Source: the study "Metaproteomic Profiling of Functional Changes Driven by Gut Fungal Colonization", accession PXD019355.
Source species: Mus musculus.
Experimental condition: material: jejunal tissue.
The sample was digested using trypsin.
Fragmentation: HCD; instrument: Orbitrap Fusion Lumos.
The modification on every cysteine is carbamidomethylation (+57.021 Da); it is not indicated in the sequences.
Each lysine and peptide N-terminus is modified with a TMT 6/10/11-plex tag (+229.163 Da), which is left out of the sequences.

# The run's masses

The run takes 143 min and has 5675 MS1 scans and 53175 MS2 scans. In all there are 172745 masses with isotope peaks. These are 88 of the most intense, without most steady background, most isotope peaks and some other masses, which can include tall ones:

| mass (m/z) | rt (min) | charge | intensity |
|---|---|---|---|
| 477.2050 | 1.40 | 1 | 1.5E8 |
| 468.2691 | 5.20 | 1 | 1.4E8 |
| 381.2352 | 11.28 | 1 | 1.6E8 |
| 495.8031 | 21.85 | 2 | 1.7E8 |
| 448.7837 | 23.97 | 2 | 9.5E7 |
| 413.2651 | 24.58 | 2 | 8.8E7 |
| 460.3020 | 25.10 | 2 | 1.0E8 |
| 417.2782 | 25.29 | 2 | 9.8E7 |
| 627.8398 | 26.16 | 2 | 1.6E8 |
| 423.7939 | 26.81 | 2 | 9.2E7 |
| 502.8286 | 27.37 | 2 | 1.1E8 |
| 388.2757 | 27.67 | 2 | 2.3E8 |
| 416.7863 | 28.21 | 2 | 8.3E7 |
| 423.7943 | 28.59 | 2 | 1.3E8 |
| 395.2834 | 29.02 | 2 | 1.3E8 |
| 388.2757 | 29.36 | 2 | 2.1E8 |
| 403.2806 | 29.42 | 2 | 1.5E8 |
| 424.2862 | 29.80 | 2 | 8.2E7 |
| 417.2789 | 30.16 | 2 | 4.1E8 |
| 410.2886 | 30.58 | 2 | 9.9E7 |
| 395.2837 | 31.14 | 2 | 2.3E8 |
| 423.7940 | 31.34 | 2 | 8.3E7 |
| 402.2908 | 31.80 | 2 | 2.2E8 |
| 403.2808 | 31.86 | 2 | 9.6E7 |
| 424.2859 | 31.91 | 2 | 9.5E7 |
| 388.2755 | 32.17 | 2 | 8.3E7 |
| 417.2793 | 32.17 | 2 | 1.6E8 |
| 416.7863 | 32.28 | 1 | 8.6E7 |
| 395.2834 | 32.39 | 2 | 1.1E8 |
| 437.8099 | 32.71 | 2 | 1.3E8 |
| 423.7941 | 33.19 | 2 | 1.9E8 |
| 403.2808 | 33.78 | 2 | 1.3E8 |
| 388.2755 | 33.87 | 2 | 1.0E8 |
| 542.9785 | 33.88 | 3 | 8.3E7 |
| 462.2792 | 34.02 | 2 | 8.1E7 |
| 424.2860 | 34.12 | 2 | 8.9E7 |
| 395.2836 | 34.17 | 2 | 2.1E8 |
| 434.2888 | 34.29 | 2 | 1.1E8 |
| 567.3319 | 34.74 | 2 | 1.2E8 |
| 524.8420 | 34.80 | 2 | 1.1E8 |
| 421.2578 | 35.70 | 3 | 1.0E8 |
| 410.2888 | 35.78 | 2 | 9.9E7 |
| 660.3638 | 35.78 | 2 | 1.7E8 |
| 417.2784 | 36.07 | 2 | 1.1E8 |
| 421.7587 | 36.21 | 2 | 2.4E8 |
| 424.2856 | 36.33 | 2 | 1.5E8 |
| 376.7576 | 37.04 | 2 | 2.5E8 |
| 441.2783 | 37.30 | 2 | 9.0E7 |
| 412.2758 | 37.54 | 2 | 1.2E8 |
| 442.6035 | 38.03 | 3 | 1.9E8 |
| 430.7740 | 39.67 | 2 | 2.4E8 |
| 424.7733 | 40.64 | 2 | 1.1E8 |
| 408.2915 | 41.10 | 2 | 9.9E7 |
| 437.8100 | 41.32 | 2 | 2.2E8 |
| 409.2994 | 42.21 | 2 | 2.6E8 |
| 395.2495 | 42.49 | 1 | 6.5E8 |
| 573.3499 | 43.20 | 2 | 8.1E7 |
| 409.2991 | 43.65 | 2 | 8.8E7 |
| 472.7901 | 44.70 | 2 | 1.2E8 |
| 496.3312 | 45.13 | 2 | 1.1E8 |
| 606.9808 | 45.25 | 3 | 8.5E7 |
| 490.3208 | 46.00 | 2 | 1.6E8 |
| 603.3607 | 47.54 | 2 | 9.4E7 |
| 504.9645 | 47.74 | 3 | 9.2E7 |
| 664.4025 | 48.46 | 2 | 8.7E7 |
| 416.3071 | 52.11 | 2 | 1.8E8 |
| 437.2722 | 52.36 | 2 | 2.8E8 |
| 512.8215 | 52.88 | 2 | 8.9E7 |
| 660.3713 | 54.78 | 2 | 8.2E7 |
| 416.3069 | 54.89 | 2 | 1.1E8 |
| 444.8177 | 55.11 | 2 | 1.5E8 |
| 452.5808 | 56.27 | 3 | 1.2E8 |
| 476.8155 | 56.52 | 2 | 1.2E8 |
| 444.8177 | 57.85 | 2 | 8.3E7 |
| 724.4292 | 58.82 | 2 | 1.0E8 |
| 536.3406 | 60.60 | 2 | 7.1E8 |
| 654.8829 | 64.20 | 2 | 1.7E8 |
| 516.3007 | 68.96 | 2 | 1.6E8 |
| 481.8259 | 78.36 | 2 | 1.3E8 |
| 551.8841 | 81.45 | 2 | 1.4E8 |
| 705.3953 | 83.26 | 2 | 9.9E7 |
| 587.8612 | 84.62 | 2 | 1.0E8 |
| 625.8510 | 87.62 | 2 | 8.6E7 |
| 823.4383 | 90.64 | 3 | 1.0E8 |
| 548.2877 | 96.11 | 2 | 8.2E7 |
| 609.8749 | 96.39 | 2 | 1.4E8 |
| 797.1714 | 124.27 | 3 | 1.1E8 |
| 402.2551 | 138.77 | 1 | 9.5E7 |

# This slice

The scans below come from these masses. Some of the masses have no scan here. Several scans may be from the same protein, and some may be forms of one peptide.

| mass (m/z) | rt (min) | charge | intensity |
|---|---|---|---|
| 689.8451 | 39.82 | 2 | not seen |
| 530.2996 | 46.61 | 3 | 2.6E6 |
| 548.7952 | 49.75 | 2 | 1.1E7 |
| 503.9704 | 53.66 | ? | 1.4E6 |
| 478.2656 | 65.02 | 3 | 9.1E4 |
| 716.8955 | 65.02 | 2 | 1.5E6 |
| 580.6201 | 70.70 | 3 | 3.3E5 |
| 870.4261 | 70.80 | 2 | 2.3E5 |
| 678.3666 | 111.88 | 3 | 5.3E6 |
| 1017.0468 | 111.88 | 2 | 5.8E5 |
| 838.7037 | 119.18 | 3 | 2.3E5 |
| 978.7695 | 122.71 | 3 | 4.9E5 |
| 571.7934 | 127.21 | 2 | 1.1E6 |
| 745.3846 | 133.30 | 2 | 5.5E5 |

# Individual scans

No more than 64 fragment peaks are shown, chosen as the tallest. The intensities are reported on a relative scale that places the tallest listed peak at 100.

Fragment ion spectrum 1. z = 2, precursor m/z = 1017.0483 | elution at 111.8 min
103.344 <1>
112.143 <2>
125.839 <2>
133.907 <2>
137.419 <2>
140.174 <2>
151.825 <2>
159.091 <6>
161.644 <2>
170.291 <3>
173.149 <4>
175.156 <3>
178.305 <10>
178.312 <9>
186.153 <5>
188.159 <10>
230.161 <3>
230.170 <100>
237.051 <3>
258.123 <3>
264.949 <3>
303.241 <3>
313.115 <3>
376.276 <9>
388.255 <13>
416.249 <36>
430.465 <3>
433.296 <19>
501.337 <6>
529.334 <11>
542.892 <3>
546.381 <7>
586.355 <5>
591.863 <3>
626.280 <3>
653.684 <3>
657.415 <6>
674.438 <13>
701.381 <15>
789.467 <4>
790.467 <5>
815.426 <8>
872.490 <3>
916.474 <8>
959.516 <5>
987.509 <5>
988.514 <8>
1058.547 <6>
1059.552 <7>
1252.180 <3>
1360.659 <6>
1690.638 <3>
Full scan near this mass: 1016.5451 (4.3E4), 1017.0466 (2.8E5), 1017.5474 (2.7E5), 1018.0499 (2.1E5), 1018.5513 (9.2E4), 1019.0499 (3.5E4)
Shortlist:
#1 WLGDNTAAWDQLGK (confidence 0.99)
Source protein: Sucrase-isomaltase, intestinal (Mgam, A0A571BF69)
Annotated peaks: 376.28 (y1 +K), 433.30 (y2 +G), 546.38 (y3 +L), 674.44 (y4 +Q), 789.47 (y5 +D), 416.25 (b1 +W), 529.33 (b2 +L), 586.36 (b3 +G), 701.38 (b4 +D), 815.43 (b5 +N), 916.47 (b6 +T), 987.51 (b7 +A), 1058.55 (b8 +A), 657.42 (y4-NH3), 388.26 (a1), 501.34 (a2), 959.52 (a7), 258.12 (internal AW), 159.09 (immonium W), 230.17 (intact tag), 1059.55 (b8 13C)

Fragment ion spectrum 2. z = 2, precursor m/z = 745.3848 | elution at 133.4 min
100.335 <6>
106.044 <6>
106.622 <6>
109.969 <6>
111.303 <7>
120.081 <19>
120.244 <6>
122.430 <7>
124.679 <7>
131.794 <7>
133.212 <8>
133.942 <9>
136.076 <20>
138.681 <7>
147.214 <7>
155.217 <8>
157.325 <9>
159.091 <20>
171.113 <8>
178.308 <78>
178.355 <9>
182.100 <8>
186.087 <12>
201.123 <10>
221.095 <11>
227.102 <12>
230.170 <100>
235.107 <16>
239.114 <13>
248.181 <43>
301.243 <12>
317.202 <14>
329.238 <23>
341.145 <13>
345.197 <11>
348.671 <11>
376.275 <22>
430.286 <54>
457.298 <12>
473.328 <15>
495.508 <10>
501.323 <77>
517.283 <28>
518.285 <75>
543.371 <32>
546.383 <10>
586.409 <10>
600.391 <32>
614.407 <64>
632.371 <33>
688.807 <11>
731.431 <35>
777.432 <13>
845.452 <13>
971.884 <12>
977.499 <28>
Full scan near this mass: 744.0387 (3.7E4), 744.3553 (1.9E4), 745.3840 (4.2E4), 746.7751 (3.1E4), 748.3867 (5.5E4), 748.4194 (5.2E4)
Shortlist:
#1 SIIGMMDFSLF (confidence 0.99)
Source protein: Sucrase-isomaltase, intestinal (Mgam, A0A571BF69)
Annotated peaks: 317.20 (b1 +S), 430.29 (b2 +I), 543.37 (b3 +I), 600.39 (b4 +G), 731.43 (b5 +M), 977.50 (b7 +MD), 120.08 (immonium F), 230.17 (intact tag)

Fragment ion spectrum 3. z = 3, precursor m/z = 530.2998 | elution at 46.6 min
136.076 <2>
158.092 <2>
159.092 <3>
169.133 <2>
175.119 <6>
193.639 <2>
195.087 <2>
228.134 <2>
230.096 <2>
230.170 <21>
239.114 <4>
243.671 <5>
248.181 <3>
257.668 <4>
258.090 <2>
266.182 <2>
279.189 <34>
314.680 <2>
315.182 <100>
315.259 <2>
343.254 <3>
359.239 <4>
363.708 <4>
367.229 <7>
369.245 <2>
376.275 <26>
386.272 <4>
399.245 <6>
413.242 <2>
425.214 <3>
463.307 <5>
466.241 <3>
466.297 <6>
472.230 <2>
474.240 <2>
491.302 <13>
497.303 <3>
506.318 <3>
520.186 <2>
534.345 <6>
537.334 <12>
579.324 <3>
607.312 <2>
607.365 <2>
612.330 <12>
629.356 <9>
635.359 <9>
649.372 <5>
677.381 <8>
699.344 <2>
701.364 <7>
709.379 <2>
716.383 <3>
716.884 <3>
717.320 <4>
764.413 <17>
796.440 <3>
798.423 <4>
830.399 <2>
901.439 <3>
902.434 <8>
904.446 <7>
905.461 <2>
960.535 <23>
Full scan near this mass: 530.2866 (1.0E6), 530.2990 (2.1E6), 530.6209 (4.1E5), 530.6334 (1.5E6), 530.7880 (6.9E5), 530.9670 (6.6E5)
Shortlist:
#1 RQDPVSWDK (confidence 0.99)
Source protein: Sucrase-isomaltase, intestinal (Mgam, A0A571BF69)
Annotated peaks: 376.28 (y1 +K), 491.30 (y2 +D), 677.38 (y3 +W), 764.41 (y4 +S), 960.54 (y6 +PV), 386.27 (b1 +R), 193.64 (b1++), 257.67 (b2++ +Q), 629.36 (b3 +D), 315.18 (b3++), 363.71 (b4++ +P), 413.24 (b5++ +V), 607.31 (b8++ +SWD), 497.30 (b2-NH3), 612.33 (b3-NH3), 709.38 (b4-NH3), 159.09 (immonium W), 230.17 (intact tag)

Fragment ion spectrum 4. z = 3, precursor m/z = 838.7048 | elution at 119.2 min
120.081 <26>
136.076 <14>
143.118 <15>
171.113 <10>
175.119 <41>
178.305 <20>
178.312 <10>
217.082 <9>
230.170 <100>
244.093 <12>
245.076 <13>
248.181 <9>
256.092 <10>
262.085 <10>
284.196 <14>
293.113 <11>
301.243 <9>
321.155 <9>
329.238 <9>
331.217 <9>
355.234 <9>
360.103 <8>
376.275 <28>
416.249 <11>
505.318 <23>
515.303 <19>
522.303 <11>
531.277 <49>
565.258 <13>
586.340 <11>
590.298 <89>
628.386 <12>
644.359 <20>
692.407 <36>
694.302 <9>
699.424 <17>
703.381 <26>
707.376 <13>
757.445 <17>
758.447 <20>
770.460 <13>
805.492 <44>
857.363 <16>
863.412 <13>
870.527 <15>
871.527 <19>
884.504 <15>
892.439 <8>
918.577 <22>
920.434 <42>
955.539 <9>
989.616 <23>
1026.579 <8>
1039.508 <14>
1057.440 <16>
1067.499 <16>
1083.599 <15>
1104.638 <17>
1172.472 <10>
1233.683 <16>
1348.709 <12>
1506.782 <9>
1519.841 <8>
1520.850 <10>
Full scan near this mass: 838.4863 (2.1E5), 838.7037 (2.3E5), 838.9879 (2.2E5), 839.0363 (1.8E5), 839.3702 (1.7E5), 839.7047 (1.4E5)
Shortlist:
#1 TGSDICGFFQDAEYEMCVR (confidence 0.99)
Source protein: Sucrase-isomaltase, intestinal (Mgam, A0A571BF69)
Annotated peaks: 175.12 (y1 +R), 565.26 (y4 +MCV), 694.30 (y5 +E), 857.36 (y6 +Y), 1057.44 (y8 +AE), 1172.47 (y9 +D), 331.22 (b1 +T), 590.30 (b4 +GSD), 703.38 (b5 +I), 863.41 (b6 +C), 920.43 (b7 +G), 1067.50 (b8 +F), 892.44 (a7), 1039.51 (a8), 120.08 (immonium F), 136.08 (immonium Y), 230.17 (intact tag)

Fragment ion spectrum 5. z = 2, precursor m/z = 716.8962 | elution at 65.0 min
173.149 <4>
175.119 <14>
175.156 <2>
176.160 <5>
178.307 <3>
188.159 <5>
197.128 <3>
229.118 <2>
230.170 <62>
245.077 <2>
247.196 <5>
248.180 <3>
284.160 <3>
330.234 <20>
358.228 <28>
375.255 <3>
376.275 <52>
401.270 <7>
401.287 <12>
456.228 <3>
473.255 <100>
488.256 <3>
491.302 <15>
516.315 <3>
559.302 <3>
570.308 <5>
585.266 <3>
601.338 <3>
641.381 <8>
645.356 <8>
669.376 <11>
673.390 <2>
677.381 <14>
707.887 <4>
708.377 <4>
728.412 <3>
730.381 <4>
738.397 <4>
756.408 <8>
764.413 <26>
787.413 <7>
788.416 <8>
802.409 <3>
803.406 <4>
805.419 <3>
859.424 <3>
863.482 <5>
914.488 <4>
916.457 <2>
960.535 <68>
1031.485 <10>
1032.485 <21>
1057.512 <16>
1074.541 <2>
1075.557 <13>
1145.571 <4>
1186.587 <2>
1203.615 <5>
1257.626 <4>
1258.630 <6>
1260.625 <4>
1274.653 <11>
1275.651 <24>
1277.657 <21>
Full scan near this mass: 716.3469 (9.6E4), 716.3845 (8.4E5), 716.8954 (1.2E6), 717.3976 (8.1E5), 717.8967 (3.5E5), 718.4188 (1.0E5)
Relative to scan 3, this peptide measures about 156.10 Da lighter. Recurring here: that scan's y1, y2, y3, y4 and y6. Shifted by that mass: that scan's b3 to 473.26 (b2 here).
Shortlist:
#1 QDPVSWDK (confidence 0.99)
Source protein: Sucrase-isomaltase, intestinal (Mgam, A0A571BF69)
Annotated peaks: 376.28 (y1 +K), 491.30 (y2 +D), 677.38 (y3 +W), 764.41 (y4 +S), 863.48 (y5 +V), 960.54 (y6 +P), 1075.56 (y7 +D), 358.23 (b1 +Q), 473.26 (b2 +D), 570.31 (b3 +P), 669.38 (b4 +V), 756.41 (b5 +S), 1057.51 (b7 +WD), 456.23 (b2-NH3), 738.40 (b5-H2O), 330.23 (a1), 641.38 (a4), 728.41 (a5), 707.89 (p-H2O++), 708.38 (p-NH3++), 197.13 (internal PV), 284.16 (internal PVS), 585.27 (internal PVSWD), 230.17 (intact tag)
Looks chimeric with: QNSLDEDLIR, charge 2, m/z 716.39; its peaks: 175.12 (y1), 401.29 (y3), 516.32 (y4), 559.30 (b3), 645.36 (y5), 787.41 (b5), 916.46 (b6), 1031.49 (b7), 1074.54 (y9)

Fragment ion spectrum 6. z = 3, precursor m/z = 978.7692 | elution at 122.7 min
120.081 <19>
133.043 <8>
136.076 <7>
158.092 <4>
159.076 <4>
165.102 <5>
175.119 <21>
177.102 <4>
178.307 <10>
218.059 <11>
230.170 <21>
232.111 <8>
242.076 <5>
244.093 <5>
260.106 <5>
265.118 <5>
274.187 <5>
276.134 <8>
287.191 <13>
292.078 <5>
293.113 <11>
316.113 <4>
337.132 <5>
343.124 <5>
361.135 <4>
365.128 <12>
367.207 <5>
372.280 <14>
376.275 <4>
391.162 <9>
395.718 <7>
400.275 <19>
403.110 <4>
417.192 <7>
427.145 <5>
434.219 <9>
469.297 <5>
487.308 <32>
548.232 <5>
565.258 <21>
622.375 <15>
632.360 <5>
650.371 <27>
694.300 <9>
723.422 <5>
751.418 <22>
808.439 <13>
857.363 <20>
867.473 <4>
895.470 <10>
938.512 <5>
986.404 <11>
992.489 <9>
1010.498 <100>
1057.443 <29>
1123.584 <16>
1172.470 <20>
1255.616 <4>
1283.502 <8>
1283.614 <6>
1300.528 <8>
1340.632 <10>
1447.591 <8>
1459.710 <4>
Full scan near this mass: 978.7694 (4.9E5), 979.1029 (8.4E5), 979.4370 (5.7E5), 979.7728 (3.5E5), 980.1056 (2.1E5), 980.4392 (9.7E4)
Against scan 4, this peptide measures about 420.19 Da heavier. Recurring here: scan 4's y1, y4, y5, y6, y8 and y9. Shifted by that mass: that scan's b1 to 751.42 (b5 here), b4 to 1010.50 (b8 here), b5 to 1123.58 (b9 here), b6 to 1283.61 (b10 here), b7 to 1340.63 (b11 here).
Shortlist:
#1 GISYTGSDICGFFQDAEYEMCVR (confidence 0.99)
Source protein: Sucrase-isomaltase, intestinal (Mgam, A0A571BF69)
Annotated peaks: 175.12 (y1 +R), 274.19 (y2 +V), 434.22 (y3 +C), 565.26 (y4 +M), 694.30 (y5 +E), 857.36 (y6 +Y), 986.40 (y7 +E), 1057.44 (y8 +A), 1172.47 (y9 +D), 1300.53 (y10 +Q), 1447.59 (y11 +F), 287.19 (b1 +G), 400.28 (b2 +I), 487.31 (b3 +S), 650.37 (b4 +Y), 751.42 (b5 +T), 808.44 (b6 +G), 895.47 (b7 +S), 1010.50 (b8 +D), 1123.58 (b9 +I), 1283.61 (b10 +C), 1340.63 (b11 +G), 158.09 (y1-NH3), 417.19 (y3-NH3), 548.23 (y4-NH3), 1283.50 (y10-NH3), 469.30 (b3-H2O), 632.36 (b4-H2O), 992.49 (b8-H2O), 372.28 (a2), 622.38 (a4), 723.42 (a5), 867.47 (a7), 1255.62 (a10), 159.08 (internal TG), 218.06 (internal CG), 232.11 (internal CV-CO), 244.09 (internal QD), 260.11 (internal CV), 265.12 (internal YT), 276.13 (internal FQ), 292.08 (internal MC), 293.11 (internal EY), 316.11 (internal DAE), 361.14 (internal TGSD), 365.13 (internal CGF), 391.16 (internal FQD), 120.08 (immonium F), 133.04 (immonium C(cam)), 136.08 (immonium Y), 230.17 (intact tag)

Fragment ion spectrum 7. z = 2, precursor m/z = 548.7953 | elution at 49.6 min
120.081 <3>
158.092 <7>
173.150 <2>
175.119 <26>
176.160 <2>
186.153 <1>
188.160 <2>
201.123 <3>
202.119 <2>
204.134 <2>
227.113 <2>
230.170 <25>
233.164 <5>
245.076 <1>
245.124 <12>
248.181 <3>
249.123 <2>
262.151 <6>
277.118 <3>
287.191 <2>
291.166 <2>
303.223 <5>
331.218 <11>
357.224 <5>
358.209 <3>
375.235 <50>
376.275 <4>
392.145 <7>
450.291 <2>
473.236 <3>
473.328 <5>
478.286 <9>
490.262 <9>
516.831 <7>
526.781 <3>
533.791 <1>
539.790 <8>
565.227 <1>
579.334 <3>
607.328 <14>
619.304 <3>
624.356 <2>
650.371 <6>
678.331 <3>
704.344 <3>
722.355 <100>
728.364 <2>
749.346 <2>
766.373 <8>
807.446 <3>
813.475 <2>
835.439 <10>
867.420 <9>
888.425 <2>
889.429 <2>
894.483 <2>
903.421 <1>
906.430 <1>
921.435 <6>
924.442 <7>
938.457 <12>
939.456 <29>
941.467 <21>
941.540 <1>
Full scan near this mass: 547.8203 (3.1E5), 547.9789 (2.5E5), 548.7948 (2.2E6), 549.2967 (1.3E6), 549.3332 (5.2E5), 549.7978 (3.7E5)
Shortlist:
#1 TFEDISR (confidence 0.99)
Source protein: Sucrase-isomaltase, intestinal (Mgam, A0A571BF69)
Annotated peaks: 175.12 (y1 +R), 262.15 (y2 +S), 375.24 (y3 +I), 490.26 (y4 +D), 619.30 (y5 +E), 766.37 (y6 +F), 331.22 (b1 +T), 478.29 (b2 +F), 607.33 (b3 +E), 722.36 (b4 +D), 835.44 (b5 +I), 158.09 (y1-NH3), 245.12 (y2-NH3), 357.22 (y3-H2O), 358.21 (y3-NH3), 473.24 (y4-NH3), 749.35 (y6-NH3), 704.34 (b4-H2O), 303.22 (a1), 450.29 (a2), 579.33 (a3), 807.45 (a5), 539.79 (p-H2O++), 201.12 (internal IS), 245.08 (internal ED), 249.12 (internal FE-CO), 277.12 (internal FE), 392.15 (internal FED), 120.08 (immonium F), 230.17 (intact tag)

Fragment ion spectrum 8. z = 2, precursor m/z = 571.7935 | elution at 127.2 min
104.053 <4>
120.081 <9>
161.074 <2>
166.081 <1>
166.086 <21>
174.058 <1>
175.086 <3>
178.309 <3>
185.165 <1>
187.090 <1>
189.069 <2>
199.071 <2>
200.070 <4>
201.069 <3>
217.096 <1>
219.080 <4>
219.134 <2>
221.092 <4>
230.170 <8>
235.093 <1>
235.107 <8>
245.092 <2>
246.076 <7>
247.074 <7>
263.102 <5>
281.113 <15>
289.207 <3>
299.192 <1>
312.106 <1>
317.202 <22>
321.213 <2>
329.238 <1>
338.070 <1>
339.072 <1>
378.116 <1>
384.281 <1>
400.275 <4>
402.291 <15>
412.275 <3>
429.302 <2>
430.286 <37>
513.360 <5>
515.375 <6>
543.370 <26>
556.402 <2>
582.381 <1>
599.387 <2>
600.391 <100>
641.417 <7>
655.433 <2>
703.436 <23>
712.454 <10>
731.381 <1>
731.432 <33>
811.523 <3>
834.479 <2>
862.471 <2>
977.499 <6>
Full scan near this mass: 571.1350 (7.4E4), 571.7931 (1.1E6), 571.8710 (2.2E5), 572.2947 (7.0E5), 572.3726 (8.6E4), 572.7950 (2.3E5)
Relative to scan 2, the neutral mass is about 347.18 Da lighter. The peaks in common include that scan's b1, b2, b3, b4, b5 and b7.
Shortlist:
#1 SIIGMMDF (confidence 0.99)
Source protein: Sucrase-isomaltase, intestinal (Mgam, A0A571BF69)
Annotated peaks: 166.09 (y1 +F), 281.11 (y2 +D), 317.20 (b1 +S), 430.29 (b2 +I), 543.37 (b3 +I), 600.39 (b4 +G), 731.43 (b5 +M), 862.47 (b6 +M), 977.50 (b7 +D), 263.10 (y2-H2O), 412.28 (b2-H2O), 582.38 (b4-H2O), 289.21 (a1), 402.29 (a2), 515.38 (a3), 703.44 (a5), 834.48 (a6), 161.07 (internal GM-CO), 189.07 (internal GM), 219.08 (internal MD-CO), 247.07 (internal MD), 378.12 (internal MMD), 104.05 (immonium M), 120.08 (immonium F), 230.17 (intact tag)

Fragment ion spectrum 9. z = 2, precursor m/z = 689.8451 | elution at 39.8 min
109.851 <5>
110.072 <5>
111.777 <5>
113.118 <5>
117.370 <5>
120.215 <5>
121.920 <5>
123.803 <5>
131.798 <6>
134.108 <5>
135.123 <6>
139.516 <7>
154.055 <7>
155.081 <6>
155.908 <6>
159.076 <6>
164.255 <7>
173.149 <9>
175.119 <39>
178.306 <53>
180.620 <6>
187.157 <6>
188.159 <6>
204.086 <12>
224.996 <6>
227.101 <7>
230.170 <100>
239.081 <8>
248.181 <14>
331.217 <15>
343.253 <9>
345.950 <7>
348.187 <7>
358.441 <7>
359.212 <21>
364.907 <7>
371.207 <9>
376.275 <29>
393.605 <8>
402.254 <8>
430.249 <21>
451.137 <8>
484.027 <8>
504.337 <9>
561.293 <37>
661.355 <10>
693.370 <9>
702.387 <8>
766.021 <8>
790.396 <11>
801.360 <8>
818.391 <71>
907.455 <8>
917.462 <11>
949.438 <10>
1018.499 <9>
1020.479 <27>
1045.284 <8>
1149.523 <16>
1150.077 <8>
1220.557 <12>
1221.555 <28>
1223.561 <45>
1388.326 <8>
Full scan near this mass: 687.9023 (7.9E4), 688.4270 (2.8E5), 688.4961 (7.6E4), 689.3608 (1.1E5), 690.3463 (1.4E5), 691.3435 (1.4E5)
Shortlist:
#1 EAMQEVTGER (confidence 0.99)
Source protein: Sucrase-isomaltase, intestinal (Mgam, A0A571BF69)
Annotated peaks: 175.12 (y1 +R), 949.44 (y8), 1020.48 (y9 +A), 359.21 (b1 +E), 430.25 (b2 +A), 561.29 (b3 +M), 818.39 (b5 +QE), 917.46 (b6 +V), 1018.50 (b7 +T), 801.36 (b5-NH3), 331.22 (a1), 402.25 (a2), 790.40 (a5), 230.17 (intact tag)

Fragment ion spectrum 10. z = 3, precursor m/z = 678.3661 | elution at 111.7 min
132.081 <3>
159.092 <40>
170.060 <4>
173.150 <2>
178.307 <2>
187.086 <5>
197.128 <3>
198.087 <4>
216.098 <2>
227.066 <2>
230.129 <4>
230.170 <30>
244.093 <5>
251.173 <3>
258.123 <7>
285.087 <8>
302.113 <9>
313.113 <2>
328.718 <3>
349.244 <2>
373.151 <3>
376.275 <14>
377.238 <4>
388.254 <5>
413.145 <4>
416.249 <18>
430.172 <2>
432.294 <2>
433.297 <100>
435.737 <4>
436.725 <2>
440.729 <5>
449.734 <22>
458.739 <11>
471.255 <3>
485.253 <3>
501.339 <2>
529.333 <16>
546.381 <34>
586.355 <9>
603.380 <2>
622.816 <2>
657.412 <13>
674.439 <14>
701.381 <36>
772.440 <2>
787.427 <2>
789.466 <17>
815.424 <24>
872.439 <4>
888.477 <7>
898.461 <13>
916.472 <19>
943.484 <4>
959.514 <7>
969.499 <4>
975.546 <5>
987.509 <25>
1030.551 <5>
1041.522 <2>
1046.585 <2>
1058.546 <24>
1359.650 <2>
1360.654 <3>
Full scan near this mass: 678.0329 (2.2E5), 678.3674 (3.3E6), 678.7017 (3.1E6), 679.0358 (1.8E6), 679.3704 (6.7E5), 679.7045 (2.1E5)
Same neutral mass as scan 1, in a different charge state and at about the same time. The peaks in common include scan 1's b6, b7, b8, y1, y2, y3, y4 and y5.
Shortlist:
#1 WLGDNTAAWDQLGK (confidence 0.99)
Source protein: Sucrase-isomaltase, intestinal (Mgam, A0A571BF69)
Annotated peaks: 376.28 (y1 +K), 433.30 (y2 +G), 546.38 (y3 +L), 674.44 (y4 +Q), 789.47 (y5 +D), 975.55 (y6 +W), 1046.59 (y7 +A), 416.25 (b1 +W), 529.33 (b2 +L), 586.36 (b3 +G), 701.38 (b4 +D), 815.42 (b5 +N), 916.47 (b6 +T), 987.51 (b7 +A), 1058.55 (b8 +A), 1359.65 (b10 +WD), 657.41 (y4-NH3), 772.44 (y5-NH3), 898.46 (b6-H2O), 969.50 (b7-H2O), 1041.52 (b8-NH3), 388.25 (a1), 501.34 (a2), 787.43 (a5), 888.48 (a6), 959.51 (a7), 1030.55 (a8), 198.09 (internal NT-H2O), 216.10 (internal NT), 230.13 (internal AW-CO), 244.09 (internal DQ), 258.12 (internal AW), 302.11 (internal WD), 373.15 (internal AWD), 430.17 (internal WDQ), 159.09 (immonium W), 230.17 (intact tag)

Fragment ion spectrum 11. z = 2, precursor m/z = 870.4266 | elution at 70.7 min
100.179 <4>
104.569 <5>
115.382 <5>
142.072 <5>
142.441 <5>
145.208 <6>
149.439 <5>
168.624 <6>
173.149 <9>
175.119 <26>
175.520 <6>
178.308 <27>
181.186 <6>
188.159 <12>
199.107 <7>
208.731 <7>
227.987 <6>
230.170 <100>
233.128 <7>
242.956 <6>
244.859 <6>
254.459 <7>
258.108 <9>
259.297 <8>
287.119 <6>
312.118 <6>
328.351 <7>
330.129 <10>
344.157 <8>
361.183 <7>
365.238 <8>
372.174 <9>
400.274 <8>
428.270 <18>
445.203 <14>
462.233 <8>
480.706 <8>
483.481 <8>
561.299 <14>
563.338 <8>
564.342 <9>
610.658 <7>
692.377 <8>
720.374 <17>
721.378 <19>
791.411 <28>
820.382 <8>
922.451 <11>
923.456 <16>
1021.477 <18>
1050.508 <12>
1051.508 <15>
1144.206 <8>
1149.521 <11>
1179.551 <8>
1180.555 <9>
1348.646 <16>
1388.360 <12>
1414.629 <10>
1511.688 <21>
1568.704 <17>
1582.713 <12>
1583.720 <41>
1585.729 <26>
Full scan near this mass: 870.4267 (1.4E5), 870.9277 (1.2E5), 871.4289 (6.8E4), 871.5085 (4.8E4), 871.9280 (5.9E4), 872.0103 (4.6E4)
Compared with scan 9, this peptide measures about 361.16 Da heavier. Shared peaks include scan 9's y1. Moved by the same mass: that scan's b1 to 720.37 (b4 here), b2 to 791.41 (b5 here), b3 to 922.45 (b6 here), b5 to 1179.55 (b8 here).
Shortlist:
#1 PTYEAMQEVTGER (confidence 0.99)
Source protein: Sucrase-isomaltase, intestinal (Mgam, A0A571BF69)
Annotated peaks: 175.12 (y1 +R), 361.18 (y3 +GE), 462.23 (y4 +T), 561.30 (y5 +V), 1149.52 (y10), 428.27 (b2 +PT), 720.37 (b4 +YE), 791.41 (b5 +A), 922.45 (b6 +M), 1050.51 (b7 +Q), 1179.55 (b8 +E), 344.16 (y3-NH3), 445.20 (y4-NH3), 400.27 (a2), 563.34 (a3), 692.38 (a4), 230.17 (intact tag), 1051.51 (b7 13C), 1180.56 (b8 13C)

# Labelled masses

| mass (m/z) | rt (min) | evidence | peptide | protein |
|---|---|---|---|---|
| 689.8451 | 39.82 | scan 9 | EAMQEVTGER | Mgam |
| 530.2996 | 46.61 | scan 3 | RQDPVSWDK | Mgam |
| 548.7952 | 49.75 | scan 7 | TFEDISR | Mgam |
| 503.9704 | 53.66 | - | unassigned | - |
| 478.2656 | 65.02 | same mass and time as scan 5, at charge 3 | QDPVSWDK | Mgam |
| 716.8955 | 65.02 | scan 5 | QDPVSWDK | Mgam |
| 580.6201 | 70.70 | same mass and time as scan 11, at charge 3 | PTYEAMQEVTGER | Mgam |
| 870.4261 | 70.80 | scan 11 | PTYEAMQEVTGER | Mgam |
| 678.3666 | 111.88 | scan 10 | WLGDNTAAWDQLGK | Mgam |
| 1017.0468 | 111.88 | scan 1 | WLGDNTAAWDQLGK | Mgam |
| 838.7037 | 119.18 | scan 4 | TGSDICGFFQDAEYEMCVR | Mgam |
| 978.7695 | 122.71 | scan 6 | GISYTGSDICGFFQDAEYEMCVR | Mgam |
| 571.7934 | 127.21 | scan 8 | SIIGMMDF | Mgam |
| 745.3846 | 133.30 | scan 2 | SIIGMMDFSLF | Mgam |

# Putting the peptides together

- Scans 1, 2, 3, 4, 5, 6, 7, 8, 9, 10 and 11: 10 peptides of Sucrase-isomaltase, intestinal (Mgam, A0A571BF69). These scans cover residues 1466-1478, 1497-1544 and 1565-1580 of its 3616 residues.